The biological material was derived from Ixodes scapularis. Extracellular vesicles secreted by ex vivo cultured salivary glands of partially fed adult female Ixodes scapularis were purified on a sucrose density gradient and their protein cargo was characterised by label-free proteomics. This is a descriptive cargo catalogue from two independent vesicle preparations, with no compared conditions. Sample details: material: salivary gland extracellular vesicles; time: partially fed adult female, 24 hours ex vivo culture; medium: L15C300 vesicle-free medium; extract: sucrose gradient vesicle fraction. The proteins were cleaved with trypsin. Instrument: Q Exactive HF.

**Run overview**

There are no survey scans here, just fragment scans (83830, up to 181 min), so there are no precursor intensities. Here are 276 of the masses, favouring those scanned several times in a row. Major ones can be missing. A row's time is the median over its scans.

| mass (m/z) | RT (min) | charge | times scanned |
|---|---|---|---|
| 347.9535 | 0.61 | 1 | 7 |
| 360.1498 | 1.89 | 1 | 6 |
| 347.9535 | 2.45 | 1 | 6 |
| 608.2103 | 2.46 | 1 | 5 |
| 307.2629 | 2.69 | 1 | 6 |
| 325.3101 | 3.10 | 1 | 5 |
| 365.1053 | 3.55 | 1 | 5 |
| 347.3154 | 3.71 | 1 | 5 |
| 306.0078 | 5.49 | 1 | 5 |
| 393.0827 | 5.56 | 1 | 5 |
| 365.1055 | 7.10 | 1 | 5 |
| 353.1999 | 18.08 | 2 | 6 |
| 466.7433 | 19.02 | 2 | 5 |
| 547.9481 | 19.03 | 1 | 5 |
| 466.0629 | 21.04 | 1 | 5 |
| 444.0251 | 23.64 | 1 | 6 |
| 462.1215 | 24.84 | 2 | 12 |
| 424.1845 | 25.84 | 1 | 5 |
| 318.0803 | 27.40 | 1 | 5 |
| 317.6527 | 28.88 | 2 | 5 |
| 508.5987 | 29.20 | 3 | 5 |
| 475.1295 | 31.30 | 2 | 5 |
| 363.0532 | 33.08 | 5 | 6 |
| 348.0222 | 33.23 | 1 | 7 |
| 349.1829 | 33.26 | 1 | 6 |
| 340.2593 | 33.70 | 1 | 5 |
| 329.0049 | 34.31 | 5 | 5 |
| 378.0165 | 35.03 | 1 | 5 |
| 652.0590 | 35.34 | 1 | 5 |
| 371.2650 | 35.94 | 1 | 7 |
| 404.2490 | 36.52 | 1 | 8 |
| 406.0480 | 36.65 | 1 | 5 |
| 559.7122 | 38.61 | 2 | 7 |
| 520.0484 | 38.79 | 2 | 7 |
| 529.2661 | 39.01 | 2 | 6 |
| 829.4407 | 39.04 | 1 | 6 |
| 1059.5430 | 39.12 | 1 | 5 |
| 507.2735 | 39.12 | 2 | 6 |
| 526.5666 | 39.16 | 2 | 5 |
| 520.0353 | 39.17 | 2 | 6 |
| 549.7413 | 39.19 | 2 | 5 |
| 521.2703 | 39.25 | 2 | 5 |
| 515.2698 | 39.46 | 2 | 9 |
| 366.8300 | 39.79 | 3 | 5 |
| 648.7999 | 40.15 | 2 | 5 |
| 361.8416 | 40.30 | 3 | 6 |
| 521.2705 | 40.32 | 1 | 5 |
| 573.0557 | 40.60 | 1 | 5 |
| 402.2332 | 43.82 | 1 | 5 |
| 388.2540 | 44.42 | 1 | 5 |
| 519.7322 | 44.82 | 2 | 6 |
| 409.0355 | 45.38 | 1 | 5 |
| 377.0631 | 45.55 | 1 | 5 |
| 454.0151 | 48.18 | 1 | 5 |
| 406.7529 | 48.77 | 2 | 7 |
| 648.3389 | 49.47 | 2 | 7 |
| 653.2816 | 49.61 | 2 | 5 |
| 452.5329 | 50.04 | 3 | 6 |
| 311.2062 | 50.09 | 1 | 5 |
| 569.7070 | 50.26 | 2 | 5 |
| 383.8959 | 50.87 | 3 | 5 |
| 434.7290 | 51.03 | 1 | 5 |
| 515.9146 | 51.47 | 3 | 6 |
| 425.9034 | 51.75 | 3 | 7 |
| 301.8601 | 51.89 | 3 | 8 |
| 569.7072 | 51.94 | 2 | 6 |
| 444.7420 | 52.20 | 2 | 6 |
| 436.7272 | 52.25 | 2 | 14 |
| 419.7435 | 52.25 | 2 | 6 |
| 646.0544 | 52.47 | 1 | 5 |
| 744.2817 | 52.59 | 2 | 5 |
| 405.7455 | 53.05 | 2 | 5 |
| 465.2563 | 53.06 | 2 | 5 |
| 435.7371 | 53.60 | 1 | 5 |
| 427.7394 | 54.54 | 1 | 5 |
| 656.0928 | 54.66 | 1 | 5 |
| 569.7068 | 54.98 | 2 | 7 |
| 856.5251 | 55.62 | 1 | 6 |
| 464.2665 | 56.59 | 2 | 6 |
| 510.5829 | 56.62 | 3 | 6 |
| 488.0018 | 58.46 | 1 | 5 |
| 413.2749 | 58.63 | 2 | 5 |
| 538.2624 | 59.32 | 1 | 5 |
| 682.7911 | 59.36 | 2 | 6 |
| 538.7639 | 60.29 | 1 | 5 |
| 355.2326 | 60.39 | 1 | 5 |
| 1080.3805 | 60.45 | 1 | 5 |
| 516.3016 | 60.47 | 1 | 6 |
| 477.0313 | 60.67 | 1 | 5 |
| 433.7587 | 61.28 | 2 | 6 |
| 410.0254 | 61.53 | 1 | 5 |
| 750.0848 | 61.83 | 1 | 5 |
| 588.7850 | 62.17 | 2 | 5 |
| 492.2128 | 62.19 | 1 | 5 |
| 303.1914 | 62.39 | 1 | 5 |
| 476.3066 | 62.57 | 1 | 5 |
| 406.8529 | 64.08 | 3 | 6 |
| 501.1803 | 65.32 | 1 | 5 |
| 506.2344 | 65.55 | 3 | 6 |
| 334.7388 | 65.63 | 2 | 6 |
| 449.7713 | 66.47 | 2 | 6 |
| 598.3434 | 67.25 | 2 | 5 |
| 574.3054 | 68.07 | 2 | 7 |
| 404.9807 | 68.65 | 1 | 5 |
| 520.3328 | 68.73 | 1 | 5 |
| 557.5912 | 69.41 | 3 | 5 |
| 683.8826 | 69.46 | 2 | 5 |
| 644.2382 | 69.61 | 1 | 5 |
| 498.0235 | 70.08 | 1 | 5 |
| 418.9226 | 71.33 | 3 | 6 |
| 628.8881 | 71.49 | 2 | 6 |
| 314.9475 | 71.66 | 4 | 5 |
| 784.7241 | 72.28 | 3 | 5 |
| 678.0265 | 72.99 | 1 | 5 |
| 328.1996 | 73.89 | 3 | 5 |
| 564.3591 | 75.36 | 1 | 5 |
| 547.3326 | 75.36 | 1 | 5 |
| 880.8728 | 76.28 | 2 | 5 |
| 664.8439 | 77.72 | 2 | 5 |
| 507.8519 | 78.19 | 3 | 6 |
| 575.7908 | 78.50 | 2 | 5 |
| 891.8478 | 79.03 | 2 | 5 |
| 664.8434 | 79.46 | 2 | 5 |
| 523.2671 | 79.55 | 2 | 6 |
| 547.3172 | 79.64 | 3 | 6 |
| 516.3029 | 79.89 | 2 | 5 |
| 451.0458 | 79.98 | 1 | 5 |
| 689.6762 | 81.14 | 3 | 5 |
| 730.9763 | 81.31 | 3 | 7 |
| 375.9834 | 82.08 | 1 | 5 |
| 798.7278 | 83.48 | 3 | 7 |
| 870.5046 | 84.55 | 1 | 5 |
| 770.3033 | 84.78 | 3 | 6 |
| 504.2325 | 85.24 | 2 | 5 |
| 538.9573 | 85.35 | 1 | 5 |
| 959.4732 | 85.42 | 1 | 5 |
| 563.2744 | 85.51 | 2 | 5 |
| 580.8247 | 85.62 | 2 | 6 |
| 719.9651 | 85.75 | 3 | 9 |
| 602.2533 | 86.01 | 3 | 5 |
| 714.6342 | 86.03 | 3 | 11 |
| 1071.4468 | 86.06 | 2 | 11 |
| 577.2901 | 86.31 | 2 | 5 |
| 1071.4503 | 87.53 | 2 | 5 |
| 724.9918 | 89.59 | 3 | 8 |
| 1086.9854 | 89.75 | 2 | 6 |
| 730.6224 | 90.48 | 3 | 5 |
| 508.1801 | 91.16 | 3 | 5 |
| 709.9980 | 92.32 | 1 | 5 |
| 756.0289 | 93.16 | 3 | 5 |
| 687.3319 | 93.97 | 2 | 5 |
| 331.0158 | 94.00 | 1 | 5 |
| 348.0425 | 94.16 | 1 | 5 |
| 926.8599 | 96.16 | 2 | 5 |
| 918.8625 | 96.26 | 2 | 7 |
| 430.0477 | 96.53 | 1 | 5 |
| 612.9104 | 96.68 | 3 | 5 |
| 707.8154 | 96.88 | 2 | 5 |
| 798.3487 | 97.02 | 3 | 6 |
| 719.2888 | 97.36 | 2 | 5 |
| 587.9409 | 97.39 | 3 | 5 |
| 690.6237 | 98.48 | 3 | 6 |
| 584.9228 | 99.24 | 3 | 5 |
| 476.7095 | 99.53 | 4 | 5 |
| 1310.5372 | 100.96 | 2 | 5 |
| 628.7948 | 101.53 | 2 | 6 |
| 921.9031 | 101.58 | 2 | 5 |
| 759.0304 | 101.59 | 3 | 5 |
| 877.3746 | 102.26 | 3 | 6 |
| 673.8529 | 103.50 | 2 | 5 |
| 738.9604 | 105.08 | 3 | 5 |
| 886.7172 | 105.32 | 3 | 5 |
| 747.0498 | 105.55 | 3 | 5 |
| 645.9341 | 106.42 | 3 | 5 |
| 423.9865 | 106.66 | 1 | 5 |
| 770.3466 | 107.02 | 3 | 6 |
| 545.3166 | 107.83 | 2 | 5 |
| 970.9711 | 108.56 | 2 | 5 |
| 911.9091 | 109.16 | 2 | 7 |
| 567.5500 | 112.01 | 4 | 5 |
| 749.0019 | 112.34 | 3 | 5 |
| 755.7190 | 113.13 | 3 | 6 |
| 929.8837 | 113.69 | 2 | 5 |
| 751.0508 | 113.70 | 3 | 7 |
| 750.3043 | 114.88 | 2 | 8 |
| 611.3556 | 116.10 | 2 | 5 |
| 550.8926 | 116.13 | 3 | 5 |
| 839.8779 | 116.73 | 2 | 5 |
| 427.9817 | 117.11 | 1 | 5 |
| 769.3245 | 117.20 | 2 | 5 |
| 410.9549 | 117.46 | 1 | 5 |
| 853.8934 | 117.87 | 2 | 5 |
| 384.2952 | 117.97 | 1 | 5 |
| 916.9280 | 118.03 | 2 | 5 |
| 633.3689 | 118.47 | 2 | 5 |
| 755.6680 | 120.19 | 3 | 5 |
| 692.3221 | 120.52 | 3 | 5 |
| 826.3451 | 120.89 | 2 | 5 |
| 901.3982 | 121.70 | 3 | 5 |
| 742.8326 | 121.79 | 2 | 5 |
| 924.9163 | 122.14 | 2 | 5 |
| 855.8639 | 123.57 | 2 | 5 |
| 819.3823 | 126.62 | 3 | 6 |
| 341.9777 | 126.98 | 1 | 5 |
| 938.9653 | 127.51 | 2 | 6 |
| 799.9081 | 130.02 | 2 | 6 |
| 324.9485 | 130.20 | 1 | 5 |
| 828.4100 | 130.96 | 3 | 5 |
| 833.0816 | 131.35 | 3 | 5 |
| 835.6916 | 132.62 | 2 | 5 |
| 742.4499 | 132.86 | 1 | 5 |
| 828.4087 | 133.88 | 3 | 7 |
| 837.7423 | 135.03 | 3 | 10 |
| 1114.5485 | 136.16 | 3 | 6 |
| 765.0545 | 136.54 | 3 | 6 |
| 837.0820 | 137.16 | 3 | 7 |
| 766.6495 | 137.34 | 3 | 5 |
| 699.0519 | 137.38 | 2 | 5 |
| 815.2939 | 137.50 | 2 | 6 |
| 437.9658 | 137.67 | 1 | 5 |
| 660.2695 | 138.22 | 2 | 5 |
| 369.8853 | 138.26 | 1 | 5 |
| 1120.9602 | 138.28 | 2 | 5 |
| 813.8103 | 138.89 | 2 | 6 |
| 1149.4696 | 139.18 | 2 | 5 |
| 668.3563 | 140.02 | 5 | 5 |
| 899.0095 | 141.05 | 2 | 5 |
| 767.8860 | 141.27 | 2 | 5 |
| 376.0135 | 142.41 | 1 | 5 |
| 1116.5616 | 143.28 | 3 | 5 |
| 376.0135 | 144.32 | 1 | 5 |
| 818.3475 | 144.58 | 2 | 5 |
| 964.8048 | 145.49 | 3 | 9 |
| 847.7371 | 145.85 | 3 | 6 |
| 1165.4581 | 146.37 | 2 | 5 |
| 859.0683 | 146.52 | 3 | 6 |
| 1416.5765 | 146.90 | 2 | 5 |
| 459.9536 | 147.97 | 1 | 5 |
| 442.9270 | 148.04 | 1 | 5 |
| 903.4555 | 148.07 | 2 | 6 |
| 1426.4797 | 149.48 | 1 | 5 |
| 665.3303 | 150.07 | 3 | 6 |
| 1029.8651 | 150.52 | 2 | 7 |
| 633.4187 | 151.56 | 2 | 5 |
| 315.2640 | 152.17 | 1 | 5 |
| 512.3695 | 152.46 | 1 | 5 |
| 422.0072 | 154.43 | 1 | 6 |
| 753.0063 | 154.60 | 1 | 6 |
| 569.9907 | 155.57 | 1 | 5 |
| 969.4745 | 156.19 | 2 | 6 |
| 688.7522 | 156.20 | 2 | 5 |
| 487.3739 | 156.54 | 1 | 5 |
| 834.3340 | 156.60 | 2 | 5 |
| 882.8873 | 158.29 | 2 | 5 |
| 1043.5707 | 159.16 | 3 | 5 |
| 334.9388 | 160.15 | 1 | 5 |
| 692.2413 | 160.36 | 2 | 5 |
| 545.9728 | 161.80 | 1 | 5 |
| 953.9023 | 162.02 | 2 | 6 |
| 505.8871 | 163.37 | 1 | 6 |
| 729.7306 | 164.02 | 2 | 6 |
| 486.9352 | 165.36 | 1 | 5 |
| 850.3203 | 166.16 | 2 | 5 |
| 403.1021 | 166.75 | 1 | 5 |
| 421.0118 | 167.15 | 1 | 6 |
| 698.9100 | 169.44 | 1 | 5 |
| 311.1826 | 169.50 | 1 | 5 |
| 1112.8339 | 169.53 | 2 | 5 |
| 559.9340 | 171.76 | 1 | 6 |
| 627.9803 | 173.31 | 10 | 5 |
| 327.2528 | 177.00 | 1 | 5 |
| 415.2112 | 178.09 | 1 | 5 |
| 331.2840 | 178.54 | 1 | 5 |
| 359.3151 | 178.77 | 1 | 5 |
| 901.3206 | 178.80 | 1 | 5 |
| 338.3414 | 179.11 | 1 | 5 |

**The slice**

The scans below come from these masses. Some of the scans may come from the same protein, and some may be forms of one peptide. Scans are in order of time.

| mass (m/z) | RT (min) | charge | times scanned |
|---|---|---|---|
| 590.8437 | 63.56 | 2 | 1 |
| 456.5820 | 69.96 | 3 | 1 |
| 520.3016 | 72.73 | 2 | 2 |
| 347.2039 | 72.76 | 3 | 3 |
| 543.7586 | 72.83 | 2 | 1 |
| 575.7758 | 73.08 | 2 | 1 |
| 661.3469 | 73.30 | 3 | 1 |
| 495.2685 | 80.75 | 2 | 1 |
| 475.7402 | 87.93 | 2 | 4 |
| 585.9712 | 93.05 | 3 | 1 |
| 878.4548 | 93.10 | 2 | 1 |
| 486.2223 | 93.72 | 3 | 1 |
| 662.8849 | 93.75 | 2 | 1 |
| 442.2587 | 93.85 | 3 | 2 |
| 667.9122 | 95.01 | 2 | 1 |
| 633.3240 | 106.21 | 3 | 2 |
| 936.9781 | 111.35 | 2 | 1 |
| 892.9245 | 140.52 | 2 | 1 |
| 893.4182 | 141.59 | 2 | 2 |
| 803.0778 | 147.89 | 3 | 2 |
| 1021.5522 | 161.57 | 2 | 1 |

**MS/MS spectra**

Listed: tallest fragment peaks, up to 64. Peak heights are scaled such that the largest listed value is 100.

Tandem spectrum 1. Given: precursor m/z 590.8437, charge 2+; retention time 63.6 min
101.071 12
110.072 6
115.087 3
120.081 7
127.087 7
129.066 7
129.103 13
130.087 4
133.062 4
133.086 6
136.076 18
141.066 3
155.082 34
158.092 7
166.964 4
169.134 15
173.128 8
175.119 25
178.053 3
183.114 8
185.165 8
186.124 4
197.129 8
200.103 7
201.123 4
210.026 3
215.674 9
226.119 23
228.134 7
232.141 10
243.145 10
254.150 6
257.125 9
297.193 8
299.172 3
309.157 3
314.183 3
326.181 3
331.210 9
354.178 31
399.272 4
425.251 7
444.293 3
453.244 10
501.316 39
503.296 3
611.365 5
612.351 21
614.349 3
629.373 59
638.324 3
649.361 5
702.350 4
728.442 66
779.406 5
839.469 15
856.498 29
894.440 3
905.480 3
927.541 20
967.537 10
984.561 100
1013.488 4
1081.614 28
Explained peaks: 984.561 = y(10), 728.442 = y(7), 629.373 = y(6), 501.316 = y(5), 155.082 = internal-PG, 354.178 = internal-PGAQ, 856.498 = y(8), 1081.614 = y(11), 175.119 = y(1), 226.119 = internal-PGA, 612.351 = y(6)-NH3, 927.541 = y(9), 839.469 = y(8)-NH3, 169.134 = a(2), 101.071 = Imm-Q, 967.537 = y(10)-NH3, 232.141 = y(2), 453.244 = b(5), 331.210 = y(3), 257.125 = internal-GAQ, 197.129 = b(2), 158.092 = y(1)-NH3, 425.251 = a(5), 129.066 = internal-GA, 228.134 = internal-QV, 200.103 = internal-AQ, 127.087 = internal-PG-CO, 254.150 = b(3), 299.172 = internal-AQV, 444.293 = y(4), 314.183 = y(3)-NH3
ID: VPGAQVQGIVGR (confident, 99%)

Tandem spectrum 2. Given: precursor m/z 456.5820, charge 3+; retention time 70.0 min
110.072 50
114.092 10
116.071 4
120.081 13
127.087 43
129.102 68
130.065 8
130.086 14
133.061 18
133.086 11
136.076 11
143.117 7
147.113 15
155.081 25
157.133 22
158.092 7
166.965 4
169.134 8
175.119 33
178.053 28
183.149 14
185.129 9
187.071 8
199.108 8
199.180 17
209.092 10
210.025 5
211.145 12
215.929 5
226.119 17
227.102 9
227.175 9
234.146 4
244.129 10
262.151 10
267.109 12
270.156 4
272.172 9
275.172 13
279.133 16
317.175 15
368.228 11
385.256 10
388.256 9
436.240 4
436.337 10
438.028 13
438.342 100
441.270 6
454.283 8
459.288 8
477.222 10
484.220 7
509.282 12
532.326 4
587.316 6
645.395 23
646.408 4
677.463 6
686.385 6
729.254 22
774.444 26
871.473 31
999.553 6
Explained peaks: 129.102 = y(1)-H2O, 127.087 = a(2), 871.473 = y(8), 155.081 = b(2), 147.113 = y(1), 130.086 = y(1)-NH3, 275.172 = y(3), 388.256 = y(4), 459.288 = y(5), 999.553 = y(9), 436.240 = y(8)++
ID: GPVDKPEWALGAK (confident, 99%)

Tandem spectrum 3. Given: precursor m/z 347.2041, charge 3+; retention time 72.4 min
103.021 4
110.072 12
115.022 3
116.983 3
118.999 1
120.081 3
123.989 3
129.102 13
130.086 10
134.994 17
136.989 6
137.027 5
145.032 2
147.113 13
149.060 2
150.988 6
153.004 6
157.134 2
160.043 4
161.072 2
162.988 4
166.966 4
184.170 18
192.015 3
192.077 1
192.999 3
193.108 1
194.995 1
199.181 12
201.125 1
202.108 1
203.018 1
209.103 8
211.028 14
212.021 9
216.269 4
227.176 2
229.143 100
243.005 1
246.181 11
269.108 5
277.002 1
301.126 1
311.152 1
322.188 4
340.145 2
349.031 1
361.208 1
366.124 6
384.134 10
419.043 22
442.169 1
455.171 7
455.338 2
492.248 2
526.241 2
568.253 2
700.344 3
Explained peaks: 129.102 = y(1)-H2O, 147.113 = y(1), 199.181 = a(2), 110.072 = Imm-H, 246.181 = y(2), 130.086 = y(1)-NH3, 700.344 = y(6), 492.248 = y(4), 227.176 = b(2), 361.208 = y(3)
ID: LLLAHMDVK (confident, 99%)

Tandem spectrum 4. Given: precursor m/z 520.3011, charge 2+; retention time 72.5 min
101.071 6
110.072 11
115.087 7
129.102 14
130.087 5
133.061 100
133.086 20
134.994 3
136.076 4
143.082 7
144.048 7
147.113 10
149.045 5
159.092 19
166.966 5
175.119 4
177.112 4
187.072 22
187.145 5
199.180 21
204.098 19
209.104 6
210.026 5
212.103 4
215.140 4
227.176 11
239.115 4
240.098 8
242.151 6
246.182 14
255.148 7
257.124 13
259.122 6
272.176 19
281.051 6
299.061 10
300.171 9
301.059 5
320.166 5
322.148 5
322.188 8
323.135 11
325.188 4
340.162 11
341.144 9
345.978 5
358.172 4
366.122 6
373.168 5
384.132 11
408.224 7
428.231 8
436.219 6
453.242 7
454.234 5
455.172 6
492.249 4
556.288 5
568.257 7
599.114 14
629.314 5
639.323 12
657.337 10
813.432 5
Same neutral mass as scan 3, at another charge and at about the same time. The peaks in common include that scan's b(2), y(1), y(2) and y(4).
Explained peaks: 199.180 = a(2), 129.102 = y(1)-H2O, 246.182 = y(2), 110.072 = Imm-H, 227.176 = b(2), 147.113 = y(1), 629.314 = y(5), 130.087 = y(1)-NH3, 813.432 = y(7), 492.249 = y(4)
ID: LLLAHMDVK (fairly confident, 90%)

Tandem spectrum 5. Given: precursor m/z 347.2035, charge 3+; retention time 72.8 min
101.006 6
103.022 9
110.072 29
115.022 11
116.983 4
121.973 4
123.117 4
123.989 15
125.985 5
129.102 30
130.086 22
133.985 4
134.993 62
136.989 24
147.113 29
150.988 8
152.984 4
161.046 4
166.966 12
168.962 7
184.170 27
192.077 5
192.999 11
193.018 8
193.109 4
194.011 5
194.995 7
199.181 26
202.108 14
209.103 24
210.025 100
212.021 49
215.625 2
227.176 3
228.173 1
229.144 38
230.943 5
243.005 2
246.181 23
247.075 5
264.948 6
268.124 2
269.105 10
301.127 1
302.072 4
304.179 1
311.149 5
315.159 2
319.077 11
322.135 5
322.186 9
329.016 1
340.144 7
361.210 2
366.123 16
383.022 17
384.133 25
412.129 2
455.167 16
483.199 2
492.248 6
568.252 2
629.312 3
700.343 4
The same neutral mass as scan 4, in a different charge state and at about the same time. The peaks in common include that scan's b(2), y(1), y(2), y(4) and y(5).
Explained peaks: 129.102 = y(1)-H2O, 110.072 = Imm-H, 147.113 = y(1), 199.181 = a(2), 246.181 = y(2), 130.086 = y(1)-NH3, 492.248 = y(4), 700.343 = y(6), 629.312 = y(5), 227.176 = b(2), 361.210 = y(3), 315.159 = y(5)++, 228.173 = y(2)-H2O
ID: LLLAHMDVK (confident, 99%)

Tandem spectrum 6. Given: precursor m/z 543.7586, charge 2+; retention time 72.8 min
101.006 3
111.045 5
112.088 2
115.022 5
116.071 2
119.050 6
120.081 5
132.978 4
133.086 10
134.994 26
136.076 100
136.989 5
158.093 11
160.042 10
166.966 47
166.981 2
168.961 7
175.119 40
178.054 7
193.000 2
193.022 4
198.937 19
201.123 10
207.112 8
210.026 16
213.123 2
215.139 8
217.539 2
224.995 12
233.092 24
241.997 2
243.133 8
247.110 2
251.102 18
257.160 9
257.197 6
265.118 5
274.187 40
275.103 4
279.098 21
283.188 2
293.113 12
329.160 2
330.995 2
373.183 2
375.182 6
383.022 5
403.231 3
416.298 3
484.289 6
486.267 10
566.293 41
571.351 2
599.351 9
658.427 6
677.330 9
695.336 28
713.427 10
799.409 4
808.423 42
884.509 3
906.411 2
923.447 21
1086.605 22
Explained peaks: 136.076 = Imm-Y, 808.423 = y(6), 566.293 = y(4), 175.119 = y(1), 274.187 = y(2), 695.336 = y(5), 279.098 = b(2), 923.447 = y(7), 251.102 = a(2), 293.113 = internal-EY, 158.093 = y(1)-NH3, 257.160 = y(2)-NH3, 677.330 = y(5)-H2O, 243.133 = internal-LE, 215.139 = internal-LE-CO, 265.118 = internal-EY-CO, 275.103 = internal-EY-H2O, 403.231 = y(3), 112.088 = Imm-R-NH3
ID: YDLEYEVR (confident, 99%)

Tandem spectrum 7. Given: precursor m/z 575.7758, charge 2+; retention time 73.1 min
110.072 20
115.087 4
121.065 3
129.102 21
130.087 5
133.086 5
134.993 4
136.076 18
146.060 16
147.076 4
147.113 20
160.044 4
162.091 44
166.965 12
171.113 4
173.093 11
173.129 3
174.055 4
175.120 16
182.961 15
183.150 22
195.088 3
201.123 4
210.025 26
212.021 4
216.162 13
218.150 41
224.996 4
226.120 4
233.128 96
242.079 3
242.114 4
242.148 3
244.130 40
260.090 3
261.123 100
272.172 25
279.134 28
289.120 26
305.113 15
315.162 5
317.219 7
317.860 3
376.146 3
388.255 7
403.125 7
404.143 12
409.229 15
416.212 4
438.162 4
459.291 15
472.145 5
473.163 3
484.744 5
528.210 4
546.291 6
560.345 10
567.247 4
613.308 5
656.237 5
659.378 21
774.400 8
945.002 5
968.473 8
Explained peaks: 261.123 = a(3), 289.120 = b(3), 659.378 = y(7), 129.102 = y(1)-H2O, 147.113 = y(1), 774.400 = y(8), 130.087 = y(1)-NH3, 473.163 = b(5)-H2O, 376.146 = b(4)
ID: NSSSDSLGTGPK with an M+1 precursor (doubtful, 25%); or LSMADSQAEAK (doubtful, 5%)

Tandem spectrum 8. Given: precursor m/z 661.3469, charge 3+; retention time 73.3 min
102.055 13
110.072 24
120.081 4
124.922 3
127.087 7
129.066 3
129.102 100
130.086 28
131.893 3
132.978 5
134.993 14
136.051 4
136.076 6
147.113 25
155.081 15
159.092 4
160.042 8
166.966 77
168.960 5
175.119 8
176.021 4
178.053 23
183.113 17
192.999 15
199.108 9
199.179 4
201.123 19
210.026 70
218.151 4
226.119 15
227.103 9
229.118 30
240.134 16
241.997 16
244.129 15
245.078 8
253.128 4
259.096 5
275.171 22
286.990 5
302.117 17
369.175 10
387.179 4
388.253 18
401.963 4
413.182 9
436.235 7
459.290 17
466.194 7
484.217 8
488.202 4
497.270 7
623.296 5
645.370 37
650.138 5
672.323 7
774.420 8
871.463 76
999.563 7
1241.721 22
Relative to scan 2, this peptide measures about 614.29 Da heavier. Shared peaks include scan 2's y(1), y(3), y(4), y(5), y(8), y(8)++ and y(9).
Explained peaks: 129.102 = y(1)-H2O, 871.463 = y(8), 645.370 = y(6), 229.118 = b(2), 130.086 = y(1)-NH3, 147.113 = y(1), 275.171 = y(3), 201.123 = a(2), 388.253 = y(4), 459.290 = y(5), 102.055 = Imm-E, 369.175 = internal-GPVD, 413.182 = internal-PEW, 484.217 = internal-PEWA, 774.420 = y(7), 436.235 = y(8)++, 999.563 = y(9), 672.323 = b(6), 159.092 = Imm-W, 218.151 = y(2)
ID: LDEEKGPVDKPEWALGAK (confident, 99%)

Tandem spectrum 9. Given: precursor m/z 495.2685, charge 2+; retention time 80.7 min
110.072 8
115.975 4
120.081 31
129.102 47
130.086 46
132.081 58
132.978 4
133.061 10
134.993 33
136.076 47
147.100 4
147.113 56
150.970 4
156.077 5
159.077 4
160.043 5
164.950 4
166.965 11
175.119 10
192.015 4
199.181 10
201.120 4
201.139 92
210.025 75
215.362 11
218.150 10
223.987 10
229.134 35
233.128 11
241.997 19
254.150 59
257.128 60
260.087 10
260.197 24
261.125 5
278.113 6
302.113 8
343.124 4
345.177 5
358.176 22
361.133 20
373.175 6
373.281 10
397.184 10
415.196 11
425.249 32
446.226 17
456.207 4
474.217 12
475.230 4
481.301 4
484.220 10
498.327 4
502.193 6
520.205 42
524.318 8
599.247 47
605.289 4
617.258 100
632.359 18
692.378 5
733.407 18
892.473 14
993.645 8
Explained peaks: none
ID: not identified

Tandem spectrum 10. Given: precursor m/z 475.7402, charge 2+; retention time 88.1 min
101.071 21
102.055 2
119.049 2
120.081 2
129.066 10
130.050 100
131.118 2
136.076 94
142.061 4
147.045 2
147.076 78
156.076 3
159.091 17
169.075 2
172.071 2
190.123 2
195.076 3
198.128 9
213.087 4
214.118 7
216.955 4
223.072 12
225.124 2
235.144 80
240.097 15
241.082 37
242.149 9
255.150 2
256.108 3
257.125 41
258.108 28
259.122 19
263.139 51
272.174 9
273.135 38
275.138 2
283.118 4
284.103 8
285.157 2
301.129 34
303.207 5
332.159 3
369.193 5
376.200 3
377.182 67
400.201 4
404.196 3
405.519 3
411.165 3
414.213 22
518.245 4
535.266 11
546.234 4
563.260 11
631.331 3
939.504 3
Explained peaks: none
ID: no reliable match

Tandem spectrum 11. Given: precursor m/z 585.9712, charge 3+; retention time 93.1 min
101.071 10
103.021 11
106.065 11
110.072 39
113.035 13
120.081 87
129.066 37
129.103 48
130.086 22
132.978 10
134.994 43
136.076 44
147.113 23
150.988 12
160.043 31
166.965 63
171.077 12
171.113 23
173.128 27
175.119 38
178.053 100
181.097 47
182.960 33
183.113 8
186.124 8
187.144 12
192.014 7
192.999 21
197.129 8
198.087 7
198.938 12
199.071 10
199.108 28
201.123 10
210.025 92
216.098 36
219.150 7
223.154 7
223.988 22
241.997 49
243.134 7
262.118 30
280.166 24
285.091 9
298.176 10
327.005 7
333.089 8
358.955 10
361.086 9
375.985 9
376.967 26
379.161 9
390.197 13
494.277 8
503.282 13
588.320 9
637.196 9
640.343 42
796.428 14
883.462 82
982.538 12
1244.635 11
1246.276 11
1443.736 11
Explained peaks: 120.081 = Imm-F, 883.462 = y(9), 129.103 = y(1)-H2O, 640.343 = y(6), 110.072 = Imm-H, 216.098 = b(2), 280.166 = internal-PTV-H2O, 147.113 = y(1), 130.086 = y(1)-NH3, 796.428 = y(8), 390.197 = y(4), 503.282 = y(5), 982.538 = y(10), 1443.736 = y(14), 298.176 = internal-PTV, 199.071 = b(2)-NH3, 198.087 = b(2)-H2O
ID: TNPTVFNVSGVHLGGEK (confident, 99%)

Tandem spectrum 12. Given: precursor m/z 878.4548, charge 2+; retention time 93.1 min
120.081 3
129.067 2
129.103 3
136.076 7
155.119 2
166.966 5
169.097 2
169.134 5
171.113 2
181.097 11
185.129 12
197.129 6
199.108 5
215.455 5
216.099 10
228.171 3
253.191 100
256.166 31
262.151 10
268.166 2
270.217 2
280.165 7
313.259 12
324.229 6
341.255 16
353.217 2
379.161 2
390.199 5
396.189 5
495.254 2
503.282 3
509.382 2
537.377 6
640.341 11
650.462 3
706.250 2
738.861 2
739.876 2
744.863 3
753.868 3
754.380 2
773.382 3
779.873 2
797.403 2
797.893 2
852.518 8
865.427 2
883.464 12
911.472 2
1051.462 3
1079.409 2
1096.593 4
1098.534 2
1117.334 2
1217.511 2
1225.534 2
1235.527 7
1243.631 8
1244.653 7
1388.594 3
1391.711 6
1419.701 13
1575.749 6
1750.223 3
Same neutral mass as scan 11, at another charge and at about the same time. Recurring here: scan 11's b(2), y(4), y(5), y(6) and y(9).
Explained peaks: 883.464 = y(9), 640.341 = y(6), 216.099 = b(2), 1243.631 = y(12), 396.189 = b(4)-H2O, 390.199 = y(4), 120.081 = Imm-F, 129.103 = y(1)-H2O, 503.282 = y(5), 495.254 = b(5)-H2O
ID: TNPTVFNVSGVHLGGEK (fairly confident, 90%)

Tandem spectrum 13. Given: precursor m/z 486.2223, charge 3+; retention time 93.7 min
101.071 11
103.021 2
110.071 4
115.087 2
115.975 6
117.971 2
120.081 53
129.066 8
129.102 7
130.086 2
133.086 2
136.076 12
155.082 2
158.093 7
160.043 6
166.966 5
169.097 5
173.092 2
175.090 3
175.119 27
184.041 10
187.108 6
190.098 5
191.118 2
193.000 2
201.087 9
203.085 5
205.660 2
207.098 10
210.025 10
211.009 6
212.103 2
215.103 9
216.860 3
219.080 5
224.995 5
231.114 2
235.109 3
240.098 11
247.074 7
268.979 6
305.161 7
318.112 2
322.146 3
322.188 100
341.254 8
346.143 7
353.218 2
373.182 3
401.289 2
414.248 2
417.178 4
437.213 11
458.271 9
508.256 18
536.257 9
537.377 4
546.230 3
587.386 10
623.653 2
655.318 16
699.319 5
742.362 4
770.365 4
Explained peaks: 322.188 = y(2), 120.081 = Imm-F, 175.119 = y(1), 508.256 = y(4), 655.318 = y(5), 437.213 = y(3), 101.071 = Imm-Q, 201.087 = internal-AE, 215.103 = b(2), 346.143 = b(3), 158.093 = y(1)-NH3, 247.074 = internal-DM, 305.161 = y(2)-NH3, 187.108 = a(2), 219.080 = internal-DM-CO, 203.085 = internal-MA, 417.178 = b(4), 546.230 = b(5), 175.090 = internal-MA-CO, 173.092 = internal-AE-CO, 318.112 = internal-DMA
ID: VDMAEQQFADFR (confident, 99%)

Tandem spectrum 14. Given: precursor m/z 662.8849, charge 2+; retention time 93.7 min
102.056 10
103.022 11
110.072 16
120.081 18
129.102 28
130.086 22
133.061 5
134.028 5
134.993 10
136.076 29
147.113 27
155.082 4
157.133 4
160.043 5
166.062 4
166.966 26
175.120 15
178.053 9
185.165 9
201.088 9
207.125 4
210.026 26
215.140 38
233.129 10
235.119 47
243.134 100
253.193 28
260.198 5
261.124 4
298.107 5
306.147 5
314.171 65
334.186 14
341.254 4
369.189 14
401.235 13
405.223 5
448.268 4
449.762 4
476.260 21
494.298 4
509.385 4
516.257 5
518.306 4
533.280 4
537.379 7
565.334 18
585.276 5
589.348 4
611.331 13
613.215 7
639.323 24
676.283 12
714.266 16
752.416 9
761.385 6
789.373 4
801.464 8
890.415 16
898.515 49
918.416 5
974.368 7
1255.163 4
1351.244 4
Explained peaks: 243.134 = b(2), 314.171 = b(3), 898.515 = y(8), 235.119 = internal-PH, 215.140 = a(2), 136.076 = Imm-Y, 129.102 = y(1)-H2O, 147.113 = y(1), 639.323 = internal-PHVAAY, 130.086 = y(1)-NH3, 476.260 = internal-PHVAA, 565.334 = y(5), 110.072 = Imm-H, 334.186 = internal-PHV, 401.235 = y(7)++, 102.056 = Imm-E, 201.088 = internal-EA, 801.464 = y(7), 405.223 = internal-PHVA, 260.198 = y(2), 306.147 = internal-AAY, 494.298 = y(4), 449.762 = y(8)++, 207.125 = internal-PH-CO
ID: IEALPHVAAYLK (confident, 99%)

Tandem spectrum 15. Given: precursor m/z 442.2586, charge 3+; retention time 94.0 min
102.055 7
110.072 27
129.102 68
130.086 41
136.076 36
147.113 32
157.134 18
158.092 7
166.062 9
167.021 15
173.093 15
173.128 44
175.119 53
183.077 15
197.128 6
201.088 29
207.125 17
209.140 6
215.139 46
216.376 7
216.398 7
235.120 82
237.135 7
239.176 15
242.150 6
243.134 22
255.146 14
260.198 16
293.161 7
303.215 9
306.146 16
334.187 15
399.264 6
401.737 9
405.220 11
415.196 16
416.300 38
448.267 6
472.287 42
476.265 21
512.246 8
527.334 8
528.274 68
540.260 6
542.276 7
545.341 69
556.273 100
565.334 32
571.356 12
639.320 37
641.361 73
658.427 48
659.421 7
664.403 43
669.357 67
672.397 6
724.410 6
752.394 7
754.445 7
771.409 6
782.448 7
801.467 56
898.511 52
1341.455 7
Same neutral mass as scan 14, in a different charge state and at about the same time. Shared peaks include that scan's b(2), y(1), y(2), y(5), y(7) and y(8).
Explained peaks: 129.102 = y(1)-H2O, 801.467 = y(7), 898.511 = y(8), 215.139 = a(2), 664.403 = y(6), 130.086 = y(1)-NH3, 136.076 = Imm-Y, 565.334 = y(5), 147.113 = y(1), 110.072 = Imm-H, 243.134 = b(2), 476.265 = internal-PHVAA, 306.146 = internal-AAY, 260.198 = y(2), 334.187 = internal-PHV, 102.055 = Imm-E, 242.150 = internal-VAA
ID: IEALPHVAAYLK (confident, 99%)

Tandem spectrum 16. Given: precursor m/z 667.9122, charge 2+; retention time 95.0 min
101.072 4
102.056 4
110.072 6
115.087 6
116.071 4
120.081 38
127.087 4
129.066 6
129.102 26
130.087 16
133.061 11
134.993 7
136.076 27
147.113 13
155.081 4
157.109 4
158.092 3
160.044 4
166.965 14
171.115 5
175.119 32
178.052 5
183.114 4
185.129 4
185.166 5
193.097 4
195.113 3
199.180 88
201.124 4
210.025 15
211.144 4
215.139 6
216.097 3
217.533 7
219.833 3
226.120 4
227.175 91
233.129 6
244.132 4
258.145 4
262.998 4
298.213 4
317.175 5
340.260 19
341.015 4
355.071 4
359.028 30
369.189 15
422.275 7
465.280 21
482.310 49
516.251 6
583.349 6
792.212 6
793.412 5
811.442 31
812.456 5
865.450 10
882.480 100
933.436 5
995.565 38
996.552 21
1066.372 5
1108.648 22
Explained peaks: 882.480 = y(8), 227.175 = b(2), 199.180 = a(2), 482.310 = y(4), 995.565 = y(9), 175.119 = y(1), 811.442 = y(7), 1108.648 = y(10), 465.280 = y(4)-NH3, 340.260 = b(3), 865.450 = y(8)-NH3, 583.349 = y(5), 185.129 = internal-IA, 157.109 = y(1)-H2O, 298.213 = internal-IIA, 211.144 = internal-PL, 216.097 = internal-NT, 195.113 = internal-PP, 158.092 = y(1)-NH3
ID: LIIIANNTPPLR (confident, 99%)

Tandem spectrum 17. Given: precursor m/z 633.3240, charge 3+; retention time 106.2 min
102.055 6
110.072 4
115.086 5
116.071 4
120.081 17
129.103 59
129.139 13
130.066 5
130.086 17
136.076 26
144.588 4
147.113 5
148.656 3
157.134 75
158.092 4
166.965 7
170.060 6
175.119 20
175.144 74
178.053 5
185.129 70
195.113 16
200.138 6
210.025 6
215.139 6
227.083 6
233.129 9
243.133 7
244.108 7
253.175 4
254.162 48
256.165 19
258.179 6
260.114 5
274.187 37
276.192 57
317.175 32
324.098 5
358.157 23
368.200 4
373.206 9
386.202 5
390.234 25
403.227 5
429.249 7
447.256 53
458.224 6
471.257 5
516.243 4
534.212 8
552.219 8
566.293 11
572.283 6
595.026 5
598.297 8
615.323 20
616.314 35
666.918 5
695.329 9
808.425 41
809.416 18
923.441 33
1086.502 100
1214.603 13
Compared with scan 6, this peptide measures about 811.45 Da heavier. Shared peaks include scan 6's y(1), y(2), y(3), y(4), y(5), y(6) and y(7).
Explained peaks: 1086.502 = y(8), 157.134 = a(2), 185.129 = b(2), 808.425 = y(6), 274.187 = y(2), 923.441 = y(7), 136.076 = Imm-Y, 175.119 = y(1), 256.165 = b(3), 1214.603 = y(9), 566.293 = y(4), 695.329 = y(5), 243.133 = internal-LE, 200.138 = internal-AK, 215.139 = internal-LE-CO, 102.055 = Imm-E, 403.227 = y(3), 386.202 = y(3)-NH3, 158.092 = y(1)-NH3
ID: IAALEDAKYDLEYEVR (confident, 99%)

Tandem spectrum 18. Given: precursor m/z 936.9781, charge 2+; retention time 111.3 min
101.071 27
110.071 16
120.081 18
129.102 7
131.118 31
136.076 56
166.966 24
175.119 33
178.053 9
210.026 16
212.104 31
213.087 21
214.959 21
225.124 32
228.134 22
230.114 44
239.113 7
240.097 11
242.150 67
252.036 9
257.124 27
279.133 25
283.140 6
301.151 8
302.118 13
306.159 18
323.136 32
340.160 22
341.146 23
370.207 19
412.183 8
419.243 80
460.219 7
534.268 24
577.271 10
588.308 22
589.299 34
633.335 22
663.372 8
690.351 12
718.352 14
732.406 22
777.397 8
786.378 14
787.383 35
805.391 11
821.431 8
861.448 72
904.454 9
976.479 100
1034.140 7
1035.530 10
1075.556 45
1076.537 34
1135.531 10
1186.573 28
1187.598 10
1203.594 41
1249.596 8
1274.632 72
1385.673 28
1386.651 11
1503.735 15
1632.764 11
Explained peaks: 976.479 = y(8), 419.243 = y(3), 861.448 = y(7), 1274.632 = y(11), 242.150 = b(2), 1075.556 = y(9), 230.114 = internal-QT, 1203.594 = y(10), 175.119 = y(1), 225.124 = b(2)-NH3, 212.104 = internal-QT-H2O, 1186.573 = y(10)-NH3, 1385.673 = y(12)-NH3, 257.124 = internal-QQ, 101.071 = Imm-Q, 534.268 = y(4), 633.335 = y(5), 732.406 = y(6), 228.134 = internal-QV, 370.207 = b(3), 306.159 = y(2), 1503.735 = y(13), 301.151 = internal-TQA, 283.140 = internal-TQA-H2O
ID: IQQTQAQVDEVVDIMR (fairly confident, 95%)

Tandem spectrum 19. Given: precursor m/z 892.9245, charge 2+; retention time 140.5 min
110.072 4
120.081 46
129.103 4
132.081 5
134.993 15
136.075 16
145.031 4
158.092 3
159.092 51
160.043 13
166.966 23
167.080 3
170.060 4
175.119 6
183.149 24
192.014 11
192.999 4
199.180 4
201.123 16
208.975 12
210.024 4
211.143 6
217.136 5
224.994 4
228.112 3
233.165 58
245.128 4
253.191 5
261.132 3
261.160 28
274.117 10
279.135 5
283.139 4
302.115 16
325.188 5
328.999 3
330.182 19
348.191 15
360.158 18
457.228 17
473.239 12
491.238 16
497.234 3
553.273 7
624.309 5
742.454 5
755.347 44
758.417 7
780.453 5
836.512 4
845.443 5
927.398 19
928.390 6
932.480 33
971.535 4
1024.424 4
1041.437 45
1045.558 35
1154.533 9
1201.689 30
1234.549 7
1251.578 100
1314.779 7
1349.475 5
Explained peaks: 1251.578 = y(12), 233.165 = a(2), 159.092 = Imm-W, 120.081 = Imm-F, 1041.437 = y(10), 755.347 = y(7), 261.160 = b(2), 183.149 = internal-PL-CO, 927.398 = y(9), 330.182 = b(3)-H2O, 201.123 = internal-IS, 348.191 = b(3), 274.117 = internal-SW, 1154.533 = y(11), 553.273 = y(5), 1234.549 = y(12)-NH3, 211.143 = internal-PL, 175.119 = y(1), 624.309 = y(6), 325.188 = internal-PLN, 1024.424 = y(10)-NH3, 245.128 = y(2)-NH3, 158.092 = y(1)-NH3, 497.234 = internal-PLNGD
ID: FISWPLNGDMASFGSR (confident, 99%)

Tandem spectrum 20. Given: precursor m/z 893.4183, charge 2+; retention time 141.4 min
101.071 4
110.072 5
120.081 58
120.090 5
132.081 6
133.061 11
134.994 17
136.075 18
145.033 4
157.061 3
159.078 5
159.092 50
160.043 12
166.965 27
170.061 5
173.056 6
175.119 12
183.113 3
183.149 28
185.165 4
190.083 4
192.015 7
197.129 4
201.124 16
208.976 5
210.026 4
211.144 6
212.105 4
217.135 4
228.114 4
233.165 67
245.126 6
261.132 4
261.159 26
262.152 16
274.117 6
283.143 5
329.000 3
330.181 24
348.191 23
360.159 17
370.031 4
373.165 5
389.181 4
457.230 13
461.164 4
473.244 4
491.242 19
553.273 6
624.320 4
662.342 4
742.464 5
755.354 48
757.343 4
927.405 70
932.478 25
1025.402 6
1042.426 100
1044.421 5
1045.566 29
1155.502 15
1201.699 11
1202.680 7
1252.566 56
Relative to scan 19, the neutral mass is about 0.99 Da heavier. Shared peaks include scan 19's b(2), b(3), y(1), y(5), y(6), y(7) and y(9). Shifted by that mass: that scan's y(10) to 1042.426, y(11) to 1155.502, y(12) to 1252.566.
Explained peaks: 1042.426 = y(10), 927.405 = y(9), 233.165 = a(2), 120.081 = Imm-F, 1252.566 = y(12), 159.092 = Imm-W, 755.354 = y(7), 183.149 = internal-PL-CO, 261.159 = b(2), 330.181 = b(3)-H2O, 348.191 = b(3), 262.152 = y(2), 201.124 = internal-IS, 1155.502 = y(11), 175.119 = y(1), 173.056 = internal-N(deam)G, 1025.402 = y(10)-NH3, 274.117 = internal-SW, 245.126 = y(2)-NH3, 211.144 = internal-PL, 553.273 = y(5), 159.078 = internal-AS, 624.320 = y(6), 183.113 = internal-IS-H2O
ID: FISWPLN(deam)GDMASFGSR (confident, 99%)

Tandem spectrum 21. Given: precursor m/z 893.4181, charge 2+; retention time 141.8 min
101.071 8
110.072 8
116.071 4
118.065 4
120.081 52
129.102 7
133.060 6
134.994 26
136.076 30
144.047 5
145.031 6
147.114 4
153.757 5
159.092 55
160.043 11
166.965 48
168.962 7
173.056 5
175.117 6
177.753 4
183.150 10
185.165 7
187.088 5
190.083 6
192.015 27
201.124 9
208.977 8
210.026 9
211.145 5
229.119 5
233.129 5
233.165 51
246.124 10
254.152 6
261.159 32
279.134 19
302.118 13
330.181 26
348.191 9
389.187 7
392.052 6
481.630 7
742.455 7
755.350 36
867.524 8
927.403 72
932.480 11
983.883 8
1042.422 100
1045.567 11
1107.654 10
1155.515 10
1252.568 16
Same precursor as scan 20 and at about the same time. The peaks in common include that scan's b(2), b(3), y(1), y(7), y(9), y(10), y(11) and y(12).
Explained peaks: 1042.422 = y(10), 927.403 = y(9), 159.092 = Imm-W, 120.081 = Imm-F, 233.165 = a(2), 755.350 = y(7), 261.159 = b(2), 330.181 = b(3)-H2O, 1252.568 = y(12), 183.150 = internal-PL-CO, 1155.515 = y(11), 348.191 = b(3), 201.124 = internal-IS, 175.117 = y(1), 173.056 = internal-N(deam)G, 229.119 = internal-LN(deam), 211.145 = internal-PL
ID: FISWPLN(deam)GDMASFGSR (confident, 99%)

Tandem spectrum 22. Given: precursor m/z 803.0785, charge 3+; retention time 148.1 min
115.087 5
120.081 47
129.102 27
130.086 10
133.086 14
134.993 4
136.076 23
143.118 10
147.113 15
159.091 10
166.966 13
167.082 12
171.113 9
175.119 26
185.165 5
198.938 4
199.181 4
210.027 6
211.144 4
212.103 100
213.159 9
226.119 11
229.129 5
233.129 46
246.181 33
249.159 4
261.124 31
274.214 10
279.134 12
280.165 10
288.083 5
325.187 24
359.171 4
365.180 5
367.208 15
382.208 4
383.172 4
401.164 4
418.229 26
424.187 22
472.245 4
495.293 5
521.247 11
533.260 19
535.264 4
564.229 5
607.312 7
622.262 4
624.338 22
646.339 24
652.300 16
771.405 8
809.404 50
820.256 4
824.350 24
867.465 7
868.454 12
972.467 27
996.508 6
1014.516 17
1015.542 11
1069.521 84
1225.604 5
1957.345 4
Explained peaks: 212.103 = internal-PN, 1069.521 = y(9), 809.404 = y(7), 120.081 = Imm-F, 233.129 = internal-PY-CO, 246.181 = y(2), 261.124 = internal-PY, 129.102 = y(1)-H2O, 972.467 = y(8), 418.229 = y(4), 646.339 = y(6), 325.187 = internal-PNL, 136.076 = Imm-Y, 624.338 = internal-PNLGLE, 424.187 = internal-PYY, 533.260 = y(5), 1014.516 = b(9), 652.300 = internal-PYYLD, 147.113 = y(1), 226.119 = b(2)-H2O, 143.118 = internal-LG-CO, 130.086 = y(1)-NH3, 171.113 = internal-LG, 867.465 = b(8), 996.508 = b(9)-H2O, 495.293 = internal-PNLGL, 288.083 = internal-DGD, 382.208 = internal-PNLG, 535.264 = y(9)++, 401.164 = internal-LDGD, 211.144 = internal-LP, 359.171 = internal-FPN
ID: DKPNLGLEFPNLPYYLDGDVK (confident, 99%)

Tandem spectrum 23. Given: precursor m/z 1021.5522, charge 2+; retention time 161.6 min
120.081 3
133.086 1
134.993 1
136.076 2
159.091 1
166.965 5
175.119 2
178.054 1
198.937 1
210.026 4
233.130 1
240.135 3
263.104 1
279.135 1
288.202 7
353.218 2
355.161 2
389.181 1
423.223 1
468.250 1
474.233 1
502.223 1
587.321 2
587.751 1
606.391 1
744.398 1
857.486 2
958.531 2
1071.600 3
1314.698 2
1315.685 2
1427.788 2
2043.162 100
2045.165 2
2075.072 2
Explained peaks: 288.202 = y(2), 120.081 = Imm-F, 240.135 = b(2), 1314.698 = y(11), 958.531 = y(8), 1427.788 = y(12), 355.161 = b(3), 175.119 = y(1), 857.486 = y(7), 474.233 = a(4), 744.398 = y(6), 502.223 = b(4)
ID: (pyro)-QKDFLINELTIQVNDLR (confident, 99%)

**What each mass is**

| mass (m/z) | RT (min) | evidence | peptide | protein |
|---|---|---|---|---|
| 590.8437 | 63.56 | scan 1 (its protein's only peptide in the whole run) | VPGAQVQGIVGR | Putative selenoprotein t/w/m 3 (A0A4D5RKA7) (rests on one peptide) |
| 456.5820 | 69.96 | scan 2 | GPVDKPEWALGAK | Troponin I (B7QKT0) |
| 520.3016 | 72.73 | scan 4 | LLLAHMDVK | Glutathione S-transferase (B7QGH2) |
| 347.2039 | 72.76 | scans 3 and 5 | LLLAHMDVK | Glutathione S-transferase (B7QGH2) |
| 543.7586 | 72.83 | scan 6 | YDLEYEVR | Troponin I (B7QKT0) |
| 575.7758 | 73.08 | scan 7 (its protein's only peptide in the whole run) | NSSSDSLGTGPK with an M+1 precursor (only a guess) | Neurogenic locus notch, putative (B7PJ10), if the peptide is right (rests on one peptide) |
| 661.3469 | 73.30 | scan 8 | LDEEKGPVDKPEWALGAK | Troponin I (B7QKT0) |
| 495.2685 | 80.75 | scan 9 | unknown | - |
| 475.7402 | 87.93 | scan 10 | unknown | - |
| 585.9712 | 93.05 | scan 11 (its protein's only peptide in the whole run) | TNPTVFNVSGVHLGGEK | Profilin (B7QHT2) (rests on one peptide) |
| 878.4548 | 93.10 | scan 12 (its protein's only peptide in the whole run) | TNPTVFNVSGVHLGGEK | Profilin (B7QHT2) (rests on one peptide) |
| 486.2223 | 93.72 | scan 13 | VDMAEQQFADFR | Glutathione S-transferase (B7QGH2) |
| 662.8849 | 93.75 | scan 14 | IEALPHVAAYLK | Glutathione S-transferase (B7QGH2) |
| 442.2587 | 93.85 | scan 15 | IEALPHVAAYLK | Glutathione S-transferase (B7QGH2) |
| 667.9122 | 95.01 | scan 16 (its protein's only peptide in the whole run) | LIIIANNTPPLR | Large ribosomal subunit protein eL30 (A0A4D5RFU7) (rests on one peptide) |
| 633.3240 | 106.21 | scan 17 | IAALEDAKYDLEYEVR | Troponin I (B7QKT0) |
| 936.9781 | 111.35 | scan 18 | IQQTQAQVDEVVDIMR | Synaptic vesicle-associated integral membrane protein, putative (B7PGX4) |
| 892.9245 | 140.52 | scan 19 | FISWPLNGDMASFGSR | Glutathione S-transferase (B7QGH2) |
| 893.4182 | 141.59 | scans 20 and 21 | FISWPLN(deam)GDMASFGSR | Glutathione S-transferase (B7QGH2) |
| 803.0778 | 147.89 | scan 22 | DKPNLGLEFPNLPYYLDGDVK | Glutathione S-transferase (B7QGH2) |
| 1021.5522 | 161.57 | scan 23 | (pyro)-QKDFLINELTIQVNDLR | Troponin I (B7QKT0) |

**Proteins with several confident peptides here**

- Scans 2, 6, 8, 17 and 23: 5 peptides of Troponin I (IscW_ISCW023443, B7QKT0). These scans cover residues 95-127 and 170-187 of its 192 residues.
- Scans 3, 4, 5, 13, 14, 15, 19, 20, 21 and 22: 5 peptides of Glutathione S-transferase (8040897, B7QGH2). These scans cover residues 19-27, 49-69, 97-108, 188-199 and 203-218 of its 223 residues.